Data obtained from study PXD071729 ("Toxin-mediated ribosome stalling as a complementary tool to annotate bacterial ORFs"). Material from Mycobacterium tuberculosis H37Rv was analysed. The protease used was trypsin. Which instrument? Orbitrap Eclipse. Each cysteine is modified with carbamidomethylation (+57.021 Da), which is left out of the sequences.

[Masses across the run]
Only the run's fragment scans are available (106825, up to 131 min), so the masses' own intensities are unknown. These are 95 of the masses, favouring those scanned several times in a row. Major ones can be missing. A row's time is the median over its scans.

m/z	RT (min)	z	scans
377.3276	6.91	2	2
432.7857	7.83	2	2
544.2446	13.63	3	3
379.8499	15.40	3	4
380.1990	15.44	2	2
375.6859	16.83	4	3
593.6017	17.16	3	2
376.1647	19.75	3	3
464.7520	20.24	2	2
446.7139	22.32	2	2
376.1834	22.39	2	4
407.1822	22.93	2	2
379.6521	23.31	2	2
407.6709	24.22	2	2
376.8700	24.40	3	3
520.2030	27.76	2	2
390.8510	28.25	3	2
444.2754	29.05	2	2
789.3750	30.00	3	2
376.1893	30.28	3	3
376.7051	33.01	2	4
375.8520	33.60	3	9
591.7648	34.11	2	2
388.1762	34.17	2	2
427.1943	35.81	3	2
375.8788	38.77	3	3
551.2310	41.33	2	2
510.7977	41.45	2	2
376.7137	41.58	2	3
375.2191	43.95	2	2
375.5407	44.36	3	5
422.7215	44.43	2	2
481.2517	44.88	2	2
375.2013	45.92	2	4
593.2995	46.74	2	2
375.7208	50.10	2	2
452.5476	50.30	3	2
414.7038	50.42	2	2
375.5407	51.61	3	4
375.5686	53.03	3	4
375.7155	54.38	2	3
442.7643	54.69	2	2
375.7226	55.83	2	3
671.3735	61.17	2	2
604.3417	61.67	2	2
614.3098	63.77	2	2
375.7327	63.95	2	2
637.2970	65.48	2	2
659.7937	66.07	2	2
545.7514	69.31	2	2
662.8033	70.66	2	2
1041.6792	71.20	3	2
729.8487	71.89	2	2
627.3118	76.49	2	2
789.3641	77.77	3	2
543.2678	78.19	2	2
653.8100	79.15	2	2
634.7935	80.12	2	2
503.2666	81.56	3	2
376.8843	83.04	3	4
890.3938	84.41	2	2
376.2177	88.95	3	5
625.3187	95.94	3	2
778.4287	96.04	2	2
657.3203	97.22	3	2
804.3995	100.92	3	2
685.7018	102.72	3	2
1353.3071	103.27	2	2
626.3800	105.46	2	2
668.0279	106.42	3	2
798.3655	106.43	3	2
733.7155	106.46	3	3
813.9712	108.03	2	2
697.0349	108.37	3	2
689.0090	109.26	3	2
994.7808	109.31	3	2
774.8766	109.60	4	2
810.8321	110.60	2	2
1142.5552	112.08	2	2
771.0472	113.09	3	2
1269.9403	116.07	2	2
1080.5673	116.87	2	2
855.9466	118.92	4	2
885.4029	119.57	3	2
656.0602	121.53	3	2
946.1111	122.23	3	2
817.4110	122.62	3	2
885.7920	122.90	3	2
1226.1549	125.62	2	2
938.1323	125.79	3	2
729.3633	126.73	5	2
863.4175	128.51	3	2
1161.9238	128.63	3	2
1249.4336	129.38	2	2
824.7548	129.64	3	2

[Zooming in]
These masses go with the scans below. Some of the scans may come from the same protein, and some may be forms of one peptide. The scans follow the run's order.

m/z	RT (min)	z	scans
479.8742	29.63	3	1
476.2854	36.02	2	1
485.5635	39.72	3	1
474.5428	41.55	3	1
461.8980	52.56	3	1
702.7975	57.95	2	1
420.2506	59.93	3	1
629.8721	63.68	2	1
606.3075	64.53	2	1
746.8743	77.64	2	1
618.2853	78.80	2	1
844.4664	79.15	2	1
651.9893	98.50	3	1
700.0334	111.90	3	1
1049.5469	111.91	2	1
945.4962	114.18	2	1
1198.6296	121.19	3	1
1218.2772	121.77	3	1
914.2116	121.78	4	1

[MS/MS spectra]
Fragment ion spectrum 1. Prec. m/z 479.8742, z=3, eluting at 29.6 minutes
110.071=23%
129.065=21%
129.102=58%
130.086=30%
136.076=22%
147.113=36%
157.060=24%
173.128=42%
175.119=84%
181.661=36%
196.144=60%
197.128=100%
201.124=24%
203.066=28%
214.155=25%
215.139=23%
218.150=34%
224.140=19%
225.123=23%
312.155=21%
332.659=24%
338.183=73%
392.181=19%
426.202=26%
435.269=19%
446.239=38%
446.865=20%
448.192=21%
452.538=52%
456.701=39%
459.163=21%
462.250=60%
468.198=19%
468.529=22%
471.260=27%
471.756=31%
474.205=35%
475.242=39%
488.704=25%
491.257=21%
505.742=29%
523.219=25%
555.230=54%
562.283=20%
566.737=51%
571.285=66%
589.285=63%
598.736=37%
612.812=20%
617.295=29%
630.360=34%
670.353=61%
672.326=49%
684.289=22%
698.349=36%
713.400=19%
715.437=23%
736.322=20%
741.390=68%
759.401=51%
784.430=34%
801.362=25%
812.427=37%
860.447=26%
Matches:
* QLSDEEM[Oxidation]NHYR | 99%
Protein: Haloalkane dehalogenase 3 (dhaA, P9WMR9)
Fragment ions: {"175.12": "y1", "338.18": "y2", "589.29": "y4", "566.74": "y9-CH4SO++", "672.33": "y5-CH4SO", "475.24": "y3", "598.74": "y9++", "426.20": "b4-H2O", "488.70": "y7-H2O++", "214.16": "a2", "801.36": "y6-CH4SO", "110.07": "Imm-H", "225.12": "b2-NH3", "136.08": "Imm-Y", "684.29": "b6-H2O", "312.16": "b3-NH3", "736.32": "y5", "224.14": "b2-H2O"}
Apparently also in the isolation window: RGDLEVAAK, 2+, precursor 479.77. Ions: y1 147.11, y2 218.15, b5 571.29, b6 670.35, b7 741.39, b8 812.43

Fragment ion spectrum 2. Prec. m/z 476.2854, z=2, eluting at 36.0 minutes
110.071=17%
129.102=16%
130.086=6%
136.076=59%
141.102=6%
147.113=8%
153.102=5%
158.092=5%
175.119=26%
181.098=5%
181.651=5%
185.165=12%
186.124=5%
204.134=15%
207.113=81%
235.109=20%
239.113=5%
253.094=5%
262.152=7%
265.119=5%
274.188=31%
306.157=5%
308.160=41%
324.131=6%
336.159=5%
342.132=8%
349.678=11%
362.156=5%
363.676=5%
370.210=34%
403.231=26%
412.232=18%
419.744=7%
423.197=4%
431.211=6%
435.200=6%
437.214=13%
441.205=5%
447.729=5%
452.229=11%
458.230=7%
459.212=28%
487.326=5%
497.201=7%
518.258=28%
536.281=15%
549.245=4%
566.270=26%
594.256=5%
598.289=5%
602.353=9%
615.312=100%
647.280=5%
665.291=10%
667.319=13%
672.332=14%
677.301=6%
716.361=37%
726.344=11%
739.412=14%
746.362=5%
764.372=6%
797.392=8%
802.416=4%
Matches:
* IVHDALVGK | 99%
Protein: Copper transporter MctB (mctB, P9WJ83)
Fragment ions: {"370.21": "y7++", "403.23": "b8++", "110.07": "Imm-H", "129.10": "y1-H2O", "204.13": "y2", "536.28": "b5", "739.41": "y7", "185.17": "a2", "602.35": "y6", "147.11": "y1", "419.74": "y8++", "130.09": "y1-NH3", "186.12": "y2-H2O", "487.33": "y5"}
Apparently also in the isolation window: AYTPDEVR, 2+, precursor 475.73. Ions: y1 175.12, b2 235.11, y2 274.19, b3 336.16, y4 518.26, y5 615.31, y6 716.36

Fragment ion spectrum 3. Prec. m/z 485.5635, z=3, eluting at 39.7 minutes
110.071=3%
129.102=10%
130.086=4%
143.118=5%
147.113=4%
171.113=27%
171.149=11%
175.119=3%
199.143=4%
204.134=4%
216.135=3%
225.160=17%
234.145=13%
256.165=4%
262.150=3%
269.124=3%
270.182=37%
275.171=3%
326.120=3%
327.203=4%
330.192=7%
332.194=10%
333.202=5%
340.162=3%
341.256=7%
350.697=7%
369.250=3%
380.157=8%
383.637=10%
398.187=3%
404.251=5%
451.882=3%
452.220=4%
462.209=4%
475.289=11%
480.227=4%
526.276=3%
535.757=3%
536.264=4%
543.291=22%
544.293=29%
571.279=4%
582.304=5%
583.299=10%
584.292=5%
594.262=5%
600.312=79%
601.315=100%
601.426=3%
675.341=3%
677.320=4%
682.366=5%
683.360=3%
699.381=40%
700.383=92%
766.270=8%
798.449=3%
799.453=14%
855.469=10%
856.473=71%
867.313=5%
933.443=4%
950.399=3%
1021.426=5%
Matches:
* TPDAHDDDIAAVSK | 90%
Protein: Copper transporter MctB (mctB, P9WJ83)
Fragment ions: {"171.11": "a2", "234.15": "y2", "475.29": "y5", "129.10": "y1-H2O", "404.25": "y4", "867.31": "b8", "677.32": "y13++", "130.09": "y1-NH3", "536.26": "y10++ isotope", "571.28": "y11++", "452.22": "y13+++ isotope", "147.11": "y1", "451.88": "y13+++", "216.14": "y2-H2O", "535.76": "y10++", "110.07": "Imm-H"}
Apparently also in the isolation window: IGVVGPNGAGK, 2+, precursor 484.78. Ions: y2 204.13, b3 270.18, y3 275.17, y4 332.19, b4 369.25, y6 543.29, y7 600.31, y8 699.38, y9 798.45, y10 855.47

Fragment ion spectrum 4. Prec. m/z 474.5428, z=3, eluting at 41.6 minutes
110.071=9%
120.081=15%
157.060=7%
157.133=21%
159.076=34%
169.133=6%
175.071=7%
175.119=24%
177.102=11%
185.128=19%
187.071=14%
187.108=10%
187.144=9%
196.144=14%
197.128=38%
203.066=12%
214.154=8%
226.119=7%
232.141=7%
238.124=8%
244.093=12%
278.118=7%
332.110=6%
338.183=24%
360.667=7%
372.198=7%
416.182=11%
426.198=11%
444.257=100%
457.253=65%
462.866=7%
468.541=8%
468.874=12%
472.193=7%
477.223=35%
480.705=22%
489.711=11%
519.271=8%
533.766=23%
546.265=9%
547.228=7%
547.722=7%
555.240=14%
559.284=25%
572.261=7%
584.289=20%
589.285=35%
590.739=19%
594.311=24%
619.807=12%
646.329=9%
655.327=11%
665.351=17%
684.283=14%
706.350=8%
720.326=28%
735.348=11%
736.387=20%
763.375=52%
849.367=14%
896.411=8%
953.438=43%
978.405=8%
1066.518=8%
Relative to scan 1, the neutral mass is about 15.99 Da lighter. The peaks in common include scan 1's y1, y2 and y4. Shifted by that mass, divided by the ion's charge: scan 1's y5 to 720.33, y9++ to 590.74.
Matches:
* QLSDEEMNHYR | 99%
Protein: Haloalkane dehalogenase 3 (dhaA, P9WMR9)
Fragment ions: {"589.29": "y4", "720.33": "y5", "175.12": "y1", "338.18": "y2", "480.71": "y7-H2O++", "590.74": "y9++", "555.24": "b5-H2O", "849.37": "y6", "684.28": "b6-H2O", "468.87": "precursor-H2O+++ isotope", "489.71": "y7++", "416.18": "y6-H2O++", "426.20": "b4-H2O", "110.07": "Imm-H", "238.12": "y3++", "978.41": "y7", "468.54": "precursor-H2O+++", "214.15": "a2", "547.23": "y8++", "572.26": "y4-NH3", "360.67": "y5++", "332.11": "internal SDE"}

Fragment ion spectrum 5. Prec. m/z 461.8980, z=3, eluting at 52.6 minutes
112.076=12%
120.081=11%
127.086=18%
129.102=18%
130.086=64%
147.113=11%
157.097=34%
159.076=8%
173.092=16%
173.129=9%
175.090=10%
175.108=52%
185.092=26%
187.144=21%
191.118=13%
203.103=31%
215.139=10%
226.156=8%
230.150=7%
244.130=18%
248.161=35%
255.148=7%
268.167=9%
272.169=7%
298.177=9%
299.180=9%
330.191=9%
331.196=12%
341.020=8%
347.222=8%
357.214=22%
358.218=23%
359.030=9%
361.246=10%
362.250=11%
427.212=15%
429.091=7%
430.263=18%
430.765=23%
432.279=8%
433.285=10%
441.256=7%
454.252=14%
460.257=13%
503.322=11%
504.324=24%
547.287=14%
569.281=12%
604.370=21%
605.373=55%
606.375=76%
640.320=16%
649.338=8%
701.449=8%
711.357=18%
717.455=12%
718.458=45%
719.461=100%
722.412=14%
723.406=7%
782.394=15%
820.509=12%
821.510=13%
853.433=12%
Matches:
* AMQSLAAAADAAHR | 90%
Protein: Probable peptidoglycan biosynthesis protein MviN (mviN, P9WJK3)
Fragment ions: {"711.36": "y7", "640.32": "y6", "782.39": "y8", "454.25": "y4", "853.43": "y9", "569.28": "y5", "175.09": "a2"}

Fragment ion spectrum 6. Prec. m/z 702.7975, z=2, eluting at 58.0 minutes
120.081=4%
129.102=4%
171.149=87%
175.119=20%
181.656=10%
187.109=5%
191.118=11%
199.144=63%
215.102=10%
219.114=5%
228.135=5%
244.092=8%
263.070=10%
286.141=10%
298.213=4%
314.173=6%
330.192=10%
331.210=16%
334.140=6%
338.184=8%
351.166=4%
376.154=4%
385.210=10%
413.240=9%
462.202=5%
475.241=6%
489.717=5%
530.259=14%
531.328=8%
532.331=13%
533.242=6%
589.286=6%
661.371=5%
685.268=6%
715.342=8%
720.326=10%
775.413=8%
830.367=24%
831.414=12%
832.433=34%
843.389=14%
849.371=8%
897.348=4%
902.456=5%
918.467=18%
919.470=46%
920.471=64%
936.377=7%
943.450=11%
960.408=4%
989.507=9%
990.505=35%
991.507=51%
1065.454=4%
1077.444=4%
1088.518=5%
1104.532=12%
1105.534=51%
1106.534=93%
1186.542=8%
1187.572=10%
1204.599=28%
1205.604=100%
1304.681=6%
Against scan 4, this peptide measures about 17.03 Da lighter. The peaks in common include that scan's y1, y2, y4, y5 and y6.
Matches:
* [Gln->pyro-Glu]-QLSDEEMNHYR | 90%
Protein: Haloalkane dehalogenase 3 (dhaA, P9WMR9)
Fragment ions: {"175.12": "y1", "720.33": "y5", "338.18": "y2", "849.37": "y6", "475.24": "y3", "685.27": "b6", "589.29": "y4", "960.41": "y7-H2O"}
Apparently also in the isolation window: VVVDASGNESIGVR, 2+, precursor 701.37. Ions: b2 199.14, b3 298.21, y3 331.21, b4 413.24, y5 531.33, y9 918.47, y10 989.51, y11 1104.53

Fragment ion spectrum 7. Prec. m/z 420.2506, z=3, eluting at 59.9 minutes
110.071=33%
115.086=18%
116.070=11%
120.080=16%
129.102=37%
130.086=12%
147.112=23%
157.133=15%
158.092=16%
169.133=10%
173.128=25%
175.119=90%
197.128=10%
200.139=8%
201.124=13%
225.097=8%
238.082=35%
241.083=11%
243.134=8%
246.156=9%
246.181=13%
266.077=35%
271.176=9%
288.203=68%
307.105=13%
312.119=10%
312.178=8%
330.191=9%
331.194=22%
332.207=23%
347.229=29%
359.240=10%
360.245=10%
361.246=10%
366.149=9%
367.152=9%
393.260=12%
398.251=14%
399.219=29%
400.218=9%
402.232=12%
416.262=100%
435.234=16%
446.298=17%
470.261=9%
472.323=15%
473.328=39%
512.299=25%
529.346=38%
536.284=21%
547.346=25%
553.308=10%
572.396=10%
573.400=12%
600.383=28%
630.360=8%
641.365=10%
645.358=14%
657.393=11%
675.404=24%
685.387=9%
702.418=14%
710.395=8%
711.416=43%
Matches:
* AKLEAAGATVTVK | 99%
Protein: Large ribosomal subunit protein bL12 (rplL, P9WHE3)
Fragment ions: {"129.10": "y1-H2O", "347.23": "y3", "547.35": "y5", "675.40": "y7", "147.11": "y1", "446.30": "y4", "246.18": "y2", "130.09": "y1-NH3", "657.39": "y7-H2O", "641.37": "b7", "312.18": "b7-H2O++", "200.14": "b2"}

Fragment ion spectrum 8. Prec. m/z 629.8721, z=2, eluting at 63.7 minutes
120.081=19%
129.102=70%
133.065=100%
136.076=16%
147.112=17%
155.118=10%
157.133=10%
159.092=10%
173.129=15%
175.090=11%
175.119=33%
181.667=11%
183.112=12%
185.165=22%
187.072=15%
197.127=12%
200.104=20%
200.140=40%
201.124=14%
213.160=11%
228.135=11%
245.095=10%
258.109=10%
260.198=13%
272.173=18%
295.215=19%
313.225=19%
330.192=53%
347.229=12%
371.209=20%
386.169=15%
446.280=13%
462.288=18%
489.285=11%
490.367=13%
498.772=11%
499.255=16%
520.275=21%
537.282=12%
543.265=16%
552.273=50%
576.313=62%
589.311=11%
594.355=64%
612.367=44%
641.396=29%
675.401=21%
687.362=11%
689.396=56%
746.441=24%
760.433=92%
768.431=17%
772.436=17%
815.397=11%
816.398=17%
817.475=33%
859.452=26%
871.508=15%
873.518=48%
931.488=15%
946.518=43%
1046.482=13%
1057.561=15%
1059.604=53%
Same neutral mass as scan 7, at another charge, but 4 min later. The peaks in common include that scan's b2, y1, y3 and y7.
Matches:
* AKLEAAGATVTVK | 99%
Protein: Large ribosomal subunit protein bL12 (rplL, P9WHE3)
Fragment ions: {"129.10": "y1-H2O", "594.36": "y12++", "1059.60": "y11", "946.52": "y10", "200.14": "b2", "817.48": "y9", "746.44": "y8", "675.40": "y7", "200.10": "internal AAG", "295.22": "b3-H2O", "313.23": "b3", "147.11": "y1", "183.11": "b2-NH3", "347.23": "y3", "498.77": "b11-NH3++"}

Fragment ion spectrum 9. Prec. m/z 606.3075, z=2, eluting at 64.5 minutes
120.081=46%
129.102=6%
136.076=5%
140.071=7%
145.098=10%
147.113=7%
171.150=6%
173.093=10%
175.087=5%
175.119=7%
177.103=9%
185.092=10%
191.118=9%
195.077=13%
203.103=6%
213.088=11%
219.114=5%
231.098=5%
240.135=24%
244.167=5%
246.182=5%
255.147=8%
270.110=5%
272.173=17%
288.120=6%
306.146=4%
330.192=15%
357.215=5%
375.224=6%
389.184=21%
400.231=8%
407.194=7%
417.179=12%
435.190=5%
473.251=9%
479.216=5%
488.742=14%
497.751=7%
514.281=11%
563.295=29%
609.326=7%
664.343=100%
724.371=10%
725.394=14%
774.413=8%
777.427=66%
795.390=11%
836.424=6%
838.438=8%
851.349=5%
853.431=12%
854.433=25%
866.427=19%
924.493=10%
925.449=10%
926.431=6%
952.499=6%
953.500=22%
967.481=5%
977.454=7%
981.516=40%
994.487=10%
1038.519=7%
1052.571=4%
Matches:
* ETGFITYQPR | 99%
Protein: Copper transporter MctB (mctB, P9WJ83)
Fragment ions: {"664.34": "y5", "777.43": "y6", "120.08": "Imm-F", "981.52": "y8", "563.30": "y4", "389.18": "internal YQP", "272.17": "y2", "417.18": "b4-H2O", "213.09": "b2-H2O", "924.49": "y7", "400.23": "y3", "255.15": "y2-NH3", "407.19": "a4", "175.12": "y1", "203.10": "a2", "288.12": "b3", "270.11": "b3-H2O", "231.10": "b2", "136.08": "Imm-Y", "435.19": "b4", "306.15": "internal TGF"}
Apparently also in the isolation window: FAQAADFSVEK, 2+, precursor 606.80. Ions: y1 147.11, b2 219.11, y3 375.22, y5 609.33, y7 795.39, y8 866.43, y9 994.49

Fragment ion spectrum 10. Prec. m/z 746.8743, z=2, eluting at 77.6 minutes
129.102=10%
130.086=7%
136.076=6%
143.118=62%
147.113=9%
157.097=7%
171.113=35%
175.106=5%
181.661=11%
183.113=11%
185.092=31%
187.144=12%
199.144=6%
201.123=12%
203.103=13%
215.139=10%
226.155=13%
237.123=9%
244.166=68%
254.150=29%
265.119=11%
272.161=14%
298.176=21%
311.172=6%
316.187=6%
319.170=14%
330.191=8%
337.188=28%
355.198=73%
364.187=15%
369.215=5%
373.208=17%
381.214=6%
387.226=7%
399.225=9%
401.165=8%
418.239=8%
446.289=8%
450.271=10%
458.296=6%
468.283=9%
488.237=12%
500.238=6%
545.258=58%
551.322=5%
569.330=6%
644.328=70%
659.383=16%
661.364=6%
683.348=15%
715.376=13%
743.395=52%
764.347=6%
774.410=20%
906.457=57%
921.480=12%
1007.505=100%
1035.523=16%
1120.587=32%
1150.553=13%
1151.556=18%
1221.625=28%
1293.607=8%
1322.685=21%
Matches:
* LSAADNFDIQVGSR | 99%
Protein: Copper transporter MctB (mctB, P9WJ83)
Fragment ions: {"244.17": "a3", "254.15": "b3-H2O", "774.41": "y7", "1151.56": "y10 isotope", "1035.52": "y9", "659.38": "y6", "319.17": "y3", "272.16": "b3", "1150.55": "y10", "921.48": "y8", "201.12": "b2", "183.11": "b2-H2O", "418.24": "y4"}
Apparently also in the isolation window: AVTTLTYVVGDEPK, 2+, precursor 746.90. Ions: y1 147.11, b2 171.11, b4 373.21, y4 488.24, y5 545.26, y6 644.33, y7 743.40, y8 906.46, y9 1007.51, b11 1120.59, y12 1322.69

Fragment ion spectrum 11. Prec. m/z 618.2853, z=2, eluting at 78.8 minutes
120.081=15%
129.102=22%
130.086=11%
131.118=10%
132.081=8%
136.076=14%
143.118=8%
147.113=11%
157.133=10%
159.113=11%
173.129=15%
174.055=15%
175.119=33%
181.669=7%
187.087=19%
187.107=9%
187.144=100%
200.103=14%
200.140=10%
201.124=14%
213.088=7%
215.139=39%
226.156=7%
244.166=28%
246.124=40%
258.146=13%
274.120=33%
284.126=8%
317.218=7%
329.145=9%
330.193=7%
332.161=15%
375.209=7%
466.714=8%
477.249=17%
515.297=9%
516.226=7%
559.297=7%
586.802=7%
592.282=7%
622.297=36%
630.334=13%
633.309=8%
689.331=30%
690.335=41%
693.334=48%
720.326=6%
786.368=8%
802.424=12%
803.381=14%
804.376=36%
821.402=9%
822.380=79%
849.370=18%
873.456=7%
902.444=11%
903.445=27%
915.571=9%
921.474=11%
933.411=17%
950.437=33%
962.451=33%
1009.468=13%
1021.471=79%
Matches:
* SWLEETDMPK | 99%
Protein: Haloalkane dehalogenase 3 (dhaA, P9WMR9)
Fragment ions: {"246.12": "a2", "274.12": "b2", "962.45": "y8", "244.17": "y2", "129.10": "y1-H2O", "849.37": "y7", "147.11": "y1", "130.09": "y1-NH3", "375.21": "y3", "226.16": "y2-H2O", "720.33": "y6"}

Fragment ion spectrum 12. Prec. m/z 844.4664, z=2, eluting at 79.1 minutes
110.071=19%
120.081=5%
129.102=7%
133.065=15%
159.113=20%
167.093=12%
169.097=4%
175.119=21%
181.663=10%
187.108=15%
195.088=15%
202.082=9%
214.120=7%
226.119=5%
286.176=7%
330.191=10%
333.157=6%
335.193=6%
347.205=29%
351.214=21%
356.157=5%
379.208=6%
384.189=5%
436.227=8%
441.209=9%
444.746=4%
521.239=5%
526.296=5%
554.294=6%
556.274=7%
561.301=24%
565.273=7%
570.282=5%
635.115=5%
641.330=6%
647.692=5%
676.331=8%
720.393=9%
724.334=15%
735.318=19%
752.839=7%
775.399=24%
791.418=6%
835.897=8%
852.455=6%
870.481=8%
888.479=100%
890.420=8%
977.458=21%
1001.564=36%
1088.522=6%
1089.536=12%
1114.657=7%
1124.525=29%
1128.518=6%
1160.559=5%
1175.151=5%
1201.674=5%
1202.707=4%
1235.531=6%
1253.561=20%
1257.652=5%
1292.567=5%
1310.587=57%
Matches:
* SVVNSSILPAGSQLSTK | 99%
Protein: Copper transporter MctB (mctB, P9WJ83)
Fragment ions: {"888.48": "y9", "1001.56": "y10", "159.11": "a2", "187.11": "b2", "441.21": "internal PAGSQ", "720.39": "y7", "870.48": "y9-H2O", "436.23": "y9-NH3++", "286.18": "b3", "1114.66": "y11", "129.10": "y1-H2O", "556.27": "b6-H2O", "335.19": "y3", "554.29": "internal PAGSQL", "791.42": "y8", "226.12": "internal PAG", "1201.67": "y12", "444.75": "y9++", "169.10": "b2-H2O"}
Apparently also in the isolation window: ALGHGEFSDVDVDTAR, 2+, precursor 844.90. Ions: y1 175.12, y3 347.21, b4 379.21, y5 561.30, b6 565.27, y6 676.33, y7 775.40, y8 890.42, y9 977.46, y10 1124.53, y11 1253.56, y12 1310.59

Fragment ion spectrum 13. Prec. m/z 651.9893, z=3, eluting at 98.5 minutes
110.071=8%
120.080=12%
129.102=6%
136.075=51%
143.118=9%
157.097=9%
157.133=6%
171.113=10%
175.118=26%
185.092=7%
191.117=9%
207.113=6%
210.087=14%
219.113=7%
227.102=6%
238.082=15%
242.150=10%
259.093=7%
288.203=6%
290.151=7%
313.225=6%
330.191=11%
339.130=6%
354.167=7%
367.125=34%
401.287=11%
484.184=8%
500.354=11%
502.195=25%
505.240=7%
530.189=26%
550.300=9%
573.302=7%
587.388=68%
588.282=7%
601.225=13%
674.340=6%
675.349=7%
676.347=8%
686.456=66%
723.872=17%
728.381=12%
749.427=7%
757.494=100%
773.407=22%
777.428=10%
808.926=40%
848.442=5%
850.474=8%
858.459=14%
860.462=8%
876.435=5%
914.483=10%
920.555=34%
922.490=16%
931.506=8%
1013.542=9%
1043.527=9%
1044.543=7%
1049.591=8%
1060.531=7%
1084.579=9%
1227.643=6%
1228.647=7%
Matches:
* SPQGEPMALEHNIFVER | 90%
Protein: Haloalkane dehalogenase 3 (dhaA, P9WMR9)
Fragment ions: {"175.12": "y1", "120.08": "Imm-F", "728.38": "y12++", "777.43": "y6", "914.48": "y7", "550.30": "y4", "157.10": "a2", "1043.53": "y8", "110.07": "Imm-H", "185.09": "b2", "1228.65": "y10 isotope", "1227.64": "y10", "876.44": "y15-H2O++"}

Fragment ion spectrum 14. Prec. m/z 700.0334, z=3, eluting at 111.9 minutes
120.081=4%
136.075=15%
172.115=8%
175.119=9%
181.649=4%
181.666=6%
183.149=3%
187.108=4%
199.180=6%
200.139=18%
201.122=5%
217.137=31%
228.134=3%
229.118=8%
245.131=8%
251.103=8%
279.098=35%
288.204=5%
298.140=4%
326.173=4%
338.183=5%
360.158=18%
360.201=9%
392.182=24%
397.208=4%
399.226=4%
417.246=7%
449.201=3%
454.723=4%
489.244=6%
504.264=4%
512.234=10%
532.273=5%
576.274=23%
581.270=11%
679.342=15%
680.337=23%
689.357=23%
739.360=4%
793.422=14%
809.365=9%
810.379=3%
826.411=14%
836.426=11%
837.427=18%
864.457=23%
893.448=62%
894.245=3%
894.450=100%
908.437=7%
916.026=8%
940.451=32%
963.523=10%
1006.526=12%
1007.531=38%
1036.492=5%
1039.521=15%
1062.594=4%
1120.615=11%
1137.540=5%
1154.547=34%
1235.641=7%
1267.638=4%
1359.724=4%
Matches:
* NLPIDGEPAEVVALVNEYR | 99%
Protein: Haloalkane dehalogenase 3 (dhaA, P9WMR9)
Fragment ions: {"864.46": "y7", "680.34": "y5", "200.14": "a2", "136.08": "Imm-Y", "793.42": "y6", "581.27": "y4", "963.52": "y8", "175.12": "y1", "338.18": "y2", "1036.49": "b10", "1062.59": "y9", "397.21": "y6++", "739.36": "b7", "1359.72": "y12", "228.13": "b2"}
Apparently also in the isolation window: MLDVNFFDELR, 2+, precursor 699.84. Ions: b2 245.13, y2 288.20, b3 360.16, y3 417.25, y4 532.27, y5 679.34, y6 826.41, y7 940.45, y8 1039.52, y9 1154.55, y10 1267.64

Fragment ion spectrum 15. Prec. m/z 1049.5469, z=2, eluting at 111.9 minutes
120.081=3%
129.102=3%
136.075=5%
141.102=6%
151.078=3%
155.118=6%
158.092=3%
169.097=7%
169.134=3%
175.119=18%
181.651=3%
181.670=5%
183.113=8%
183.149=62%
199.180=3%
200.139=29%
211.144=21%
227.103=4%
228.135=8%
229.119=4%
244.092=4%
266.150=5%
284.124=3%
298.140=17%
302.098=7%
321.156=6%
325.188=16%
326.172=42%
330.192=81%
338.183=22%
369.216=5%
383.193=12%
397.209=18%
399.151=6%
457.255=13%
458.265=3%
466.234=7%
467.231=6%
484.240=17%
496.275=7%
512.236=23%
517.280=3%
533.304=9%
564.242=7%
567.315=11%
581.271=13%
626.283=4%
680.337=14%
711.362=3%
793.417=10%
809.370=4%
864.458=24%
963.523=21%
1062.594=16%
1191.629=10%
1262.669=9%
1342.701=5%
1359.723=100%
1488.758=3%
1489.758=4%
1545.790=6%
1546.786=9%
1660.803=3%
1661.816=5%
Same neutral mass as scan 14, in a different charge state and at about the same time. Shared peaks include that scan's y2, y4, y5, y6, y7, y8, y9 and y12.
Matches:
* NLPIDGEPAEVVALVNEYR | 99%
Protein: Haloalkane dehalogenase 3 (dhaA, P9WMR9)
Fragment ions: {"1359.72": "y12", "183.15": "internal LP-CO", "326.17": "internal PID", "200.14": "a2", "864.46": "y7", "512.24": "internal PIDGE", "338.18": "y2", "963.52": "y8", "211.14": "internal LP", "175.12": "y1", "397.21": "internal PAEV", "298.14": "internal EPA", "325.19": "b3", "1062.59": "y9", "680.34": "y5", "581.27": "y4", "383.19": "internal PIDG", "567.32": "internal PAEVVA", "1191.63": "y10", "793.42": "y6", "1262.67": "y11", "1546.79": "y14 isotope", "228.14": "b2", "564.24": "y4-NH3", "496.28": "internal PAEVV", "169.10": "internal PA", "302.10": "internal DGE", "1545.79": "y14", "141.10": "internal PA-CO", "321.16": "y2-NH3", "399.15": "internal DGEP", "467.23": "y3", "1661.82": "y15 isotope", "136.08": "Imm-Y", "1342.70": "y12-NH3", "1489.76": "y13 isotope", "227.10": "internal EP", "244.09": "internal NE", "229.12": "internal ID", "1488.76": "y13", "1660.80": "y15", "158.09": "y1-NH3", "284.12": "internal GEP"}

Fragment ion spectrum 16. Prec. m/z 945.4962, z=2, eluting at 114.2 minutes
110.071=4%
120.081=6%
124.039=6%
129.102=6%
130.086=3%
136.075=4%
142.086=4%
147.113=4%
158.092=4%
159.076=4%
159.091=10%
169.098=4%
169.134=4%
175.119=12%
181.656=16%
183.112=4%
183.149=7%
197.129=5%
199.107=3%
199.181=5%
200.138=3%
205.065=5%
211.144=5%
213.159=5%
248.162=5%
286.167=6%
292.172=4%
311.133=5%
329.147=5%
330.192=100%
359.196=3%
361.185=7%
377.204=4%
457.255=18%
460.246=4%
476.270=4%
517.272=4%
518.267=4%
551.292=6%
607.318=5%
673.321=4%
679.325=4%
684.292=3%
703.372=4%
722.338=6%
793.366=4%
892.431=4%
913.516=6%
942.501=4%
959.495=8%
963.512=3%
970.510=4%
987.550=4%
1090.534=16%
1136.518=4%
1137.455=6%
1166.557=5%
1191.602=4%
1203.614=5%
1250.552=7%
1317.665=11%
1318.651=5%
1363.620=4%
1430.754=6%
Matches:
* SASTLLNLMQQATAVADR | 99%
Protein: Probable peptidoglycan biosynthesis protein MviN (mviN, P9WJK3)
Fragment ions: {"1090.53": "y10", "175.12": "y1", "1317.67": "y12", "959.50": "y9", "361.19": "y3", "1430.75": "b14", "329.15": "b4-H2O", "1203.61": "y11", "159.08": "b2", "703.37": "y7", "460.25": "b5", "158.09": "y1-NH3"}
Apparently also in the isolation window: GM[Oxidation]WTMTELMADMVETK, 2+, precursor 945.41. Ions: y1 147.11, b2 205.07, y2 248.16, y3 377.20, y4 476.27, y5 607.32, y6 722.34

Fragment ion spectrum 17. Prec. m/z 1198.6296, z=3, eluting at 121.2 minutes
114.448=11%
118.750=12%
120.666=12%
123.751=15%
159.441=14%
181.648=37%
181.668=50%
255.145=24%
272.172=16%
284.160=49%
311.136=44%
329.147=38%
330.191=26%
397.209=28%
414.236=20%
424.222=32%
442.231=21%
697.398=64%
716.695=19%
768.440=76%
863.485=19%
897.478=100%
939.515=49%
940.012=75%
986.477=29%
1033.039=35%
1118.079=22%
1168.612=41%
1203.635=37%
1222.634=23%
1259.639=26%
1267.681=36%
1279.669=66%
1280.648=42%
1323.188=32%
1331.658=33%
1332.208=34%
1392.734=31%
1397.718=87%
Matches:
* SASTLLNLMQQATAVADRTEVLGPIDEAPVSAAPR picked at isotope +1 | 85%
Protein: Probable peptidoglycan biosynthesis protein MviN (mviN, P9WJK3)
Fragment ions: {"897.48": "y9", "768.44": "y8", "940.01": "y18++ isotope", "1279.67": "y13", "697.40": "y7", "284.16": "internal PVS", "939.52": "y18++", "329.15": "b4-H2O", "1203.64": "y24++", "1267.68": "y25++", "1323.19": "y26-NH3++", "1392.73": "y14", "397.21": "internal EAPV", "255.15": "y2-NH3", "1222.63": "y12", "442.23": "b5-H2O", "272.17": "y2"}

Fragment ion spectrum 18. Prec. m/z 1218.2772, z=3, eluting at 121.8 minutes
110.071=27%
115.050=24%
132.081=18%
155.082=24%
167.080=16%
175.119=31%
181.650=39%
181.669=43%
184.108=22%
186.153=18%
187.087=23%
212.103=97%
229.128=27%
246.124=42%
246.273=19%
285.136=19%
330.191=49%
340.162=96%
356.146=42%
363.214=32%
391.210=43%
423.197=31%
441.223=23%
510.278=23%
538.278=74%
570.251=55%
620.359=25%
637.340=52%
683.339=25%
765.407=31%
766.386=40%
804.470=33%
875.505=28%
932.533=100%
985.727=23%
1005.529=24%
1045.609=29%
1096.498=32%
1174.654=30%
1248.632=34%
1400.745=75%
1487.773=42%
Matches:
* SWPNQTEITVPGVHFVQEDSPEEIGAAIAQFVR picked at isotope +1 | 90%
Protein: Haloalkane dehalogenase 3 (dhaA, P9WMR9)
Fragment ions: {"932.53": "y9", "340.16": "internal PNQ", "1400.75": "y13", "538.28": "internal PGVHF", "570.25": "internal PNQTE", "637.34": "internal PGVHFV", "391.21": "internal PGVH", "246.12": "a2", "1487.77": "y14", "356.15": "internal PEE", "1248.63": "y23++", "804.47": "y7", "175.12": "y1", "1174.65": "y11", "1045.61": "y10", "875.51": "y8", "110.07": "Imm-H", "620.36": "y5", "441.22": "internal GVHF"}

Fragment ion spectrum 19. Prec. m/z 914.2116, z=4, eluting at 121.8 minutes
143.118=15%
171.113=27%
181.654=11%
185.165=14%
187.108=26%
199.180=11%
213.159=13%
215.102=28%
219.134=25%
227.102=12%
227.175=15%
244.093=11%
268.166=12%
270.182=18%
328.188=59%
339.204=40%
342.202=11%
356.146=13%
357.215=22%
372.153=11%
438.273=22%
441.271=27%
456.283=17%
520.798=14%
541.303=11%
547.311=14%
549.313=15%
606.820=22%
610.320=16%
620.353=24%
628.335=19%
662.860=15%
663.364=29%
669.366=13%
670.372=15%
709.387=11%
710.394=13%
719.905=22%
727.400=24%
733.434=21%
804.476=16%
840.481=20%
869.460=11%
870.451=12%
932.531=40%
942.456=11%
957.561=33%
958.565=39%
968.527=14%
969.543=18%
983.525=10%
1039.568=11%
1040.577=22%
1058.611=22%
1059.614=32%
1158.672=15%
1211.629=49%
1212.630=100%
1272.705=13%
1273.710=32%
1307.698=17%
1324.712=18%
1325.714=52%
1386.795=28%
Matches:
* SWPNQTEITVPGVHFVQEDSPEEIGAAIAQFVR picked at isotope +2 | 60%
Protein: Haloalkane dehalogenase 3 (dhaA, P9WMR9), if the peptide is right
Fragment ions: {"932.53": "y9", "620.35": "y5", "733.43": "y6", "804.48": "y7", "549.31": "y4"}

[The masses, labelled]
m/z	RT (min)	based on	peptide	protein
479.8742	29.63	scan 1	QLSDEEM[Oxidation]NHYR	dhaA
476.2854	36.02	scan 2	IVHDALVGK	mctB
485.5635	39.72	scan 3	TPDAHDDDIAAVSK	mctB
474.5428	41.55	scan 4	QLSDEEMNHYR	dhaA
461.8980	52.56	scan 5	AMQSLAAAADAAHR	mviN
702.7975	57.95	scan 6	[Gln->pyro-Glu]-QLSDEEMNHYR	dhaA
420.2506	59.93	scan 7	AKLEAAGATVTVK	rplL
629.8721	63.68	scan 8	AKLEAAGATVTVK	rplL
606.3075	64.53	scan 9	ETGFITYQPR	mctB
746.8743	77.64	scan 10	LSAADNFDIQVGSR	mctB
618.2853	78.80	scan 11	SWLEETDMPK	dhaA
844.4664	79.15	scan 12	SVVNSSILPAGSQLSTK	mctB
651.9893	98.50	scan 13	SPQGEPMALEHNIFVER	dhaA
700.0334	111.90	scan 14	NLPIDGEPAEVVALVNEYR	dhaA
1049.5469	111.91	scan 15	NLPIDGEPAEVVALVNEYR	dhaA
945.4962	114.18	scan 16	SASTLLNLMQQATAVADR	mviN
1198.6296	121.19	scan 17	SASTLLNLMQQATAVADRTEVLGPIDEAPVSAAPR picked at isotope +1	mviN
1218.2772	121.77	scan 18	SWPNQTEITVPGVHFVQEDSPEEIGAAIAQFVR picked at isotope +1	dhaA
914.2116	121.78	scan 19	SWPNQTEITVPGVHFVQEDSPEEIGAAIAQFVR picked at isotope +2 (uncertain)	dhaA, if the peptide is right

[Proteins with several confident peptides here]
- Scans 1, 4, 6, 11, 13, 14, 15 and 18: 5 peptides of Haloalkane dehalogenase 3 (dhaA, P9WMR9). These scans cover residues 157-173, 182-192, 211-239 and 260-292 of its 300 residues. Scan 19 may belong here too.
- Scans 2, 3, 9, 10 and 12: 5 peptides of Copper transporter MctB (mctB, P9WJ83). These scans cover residues 62-84, 91-104, 134-150 and 191-200 of its 314 residues.
- Scans 5, 16 and 17: 3 peptides of Probable peptidoglycan biosynthesis protein MviN (mviN, P9WJK3). These scans cover residues 811-824 and 929-963 of its 1184 residues.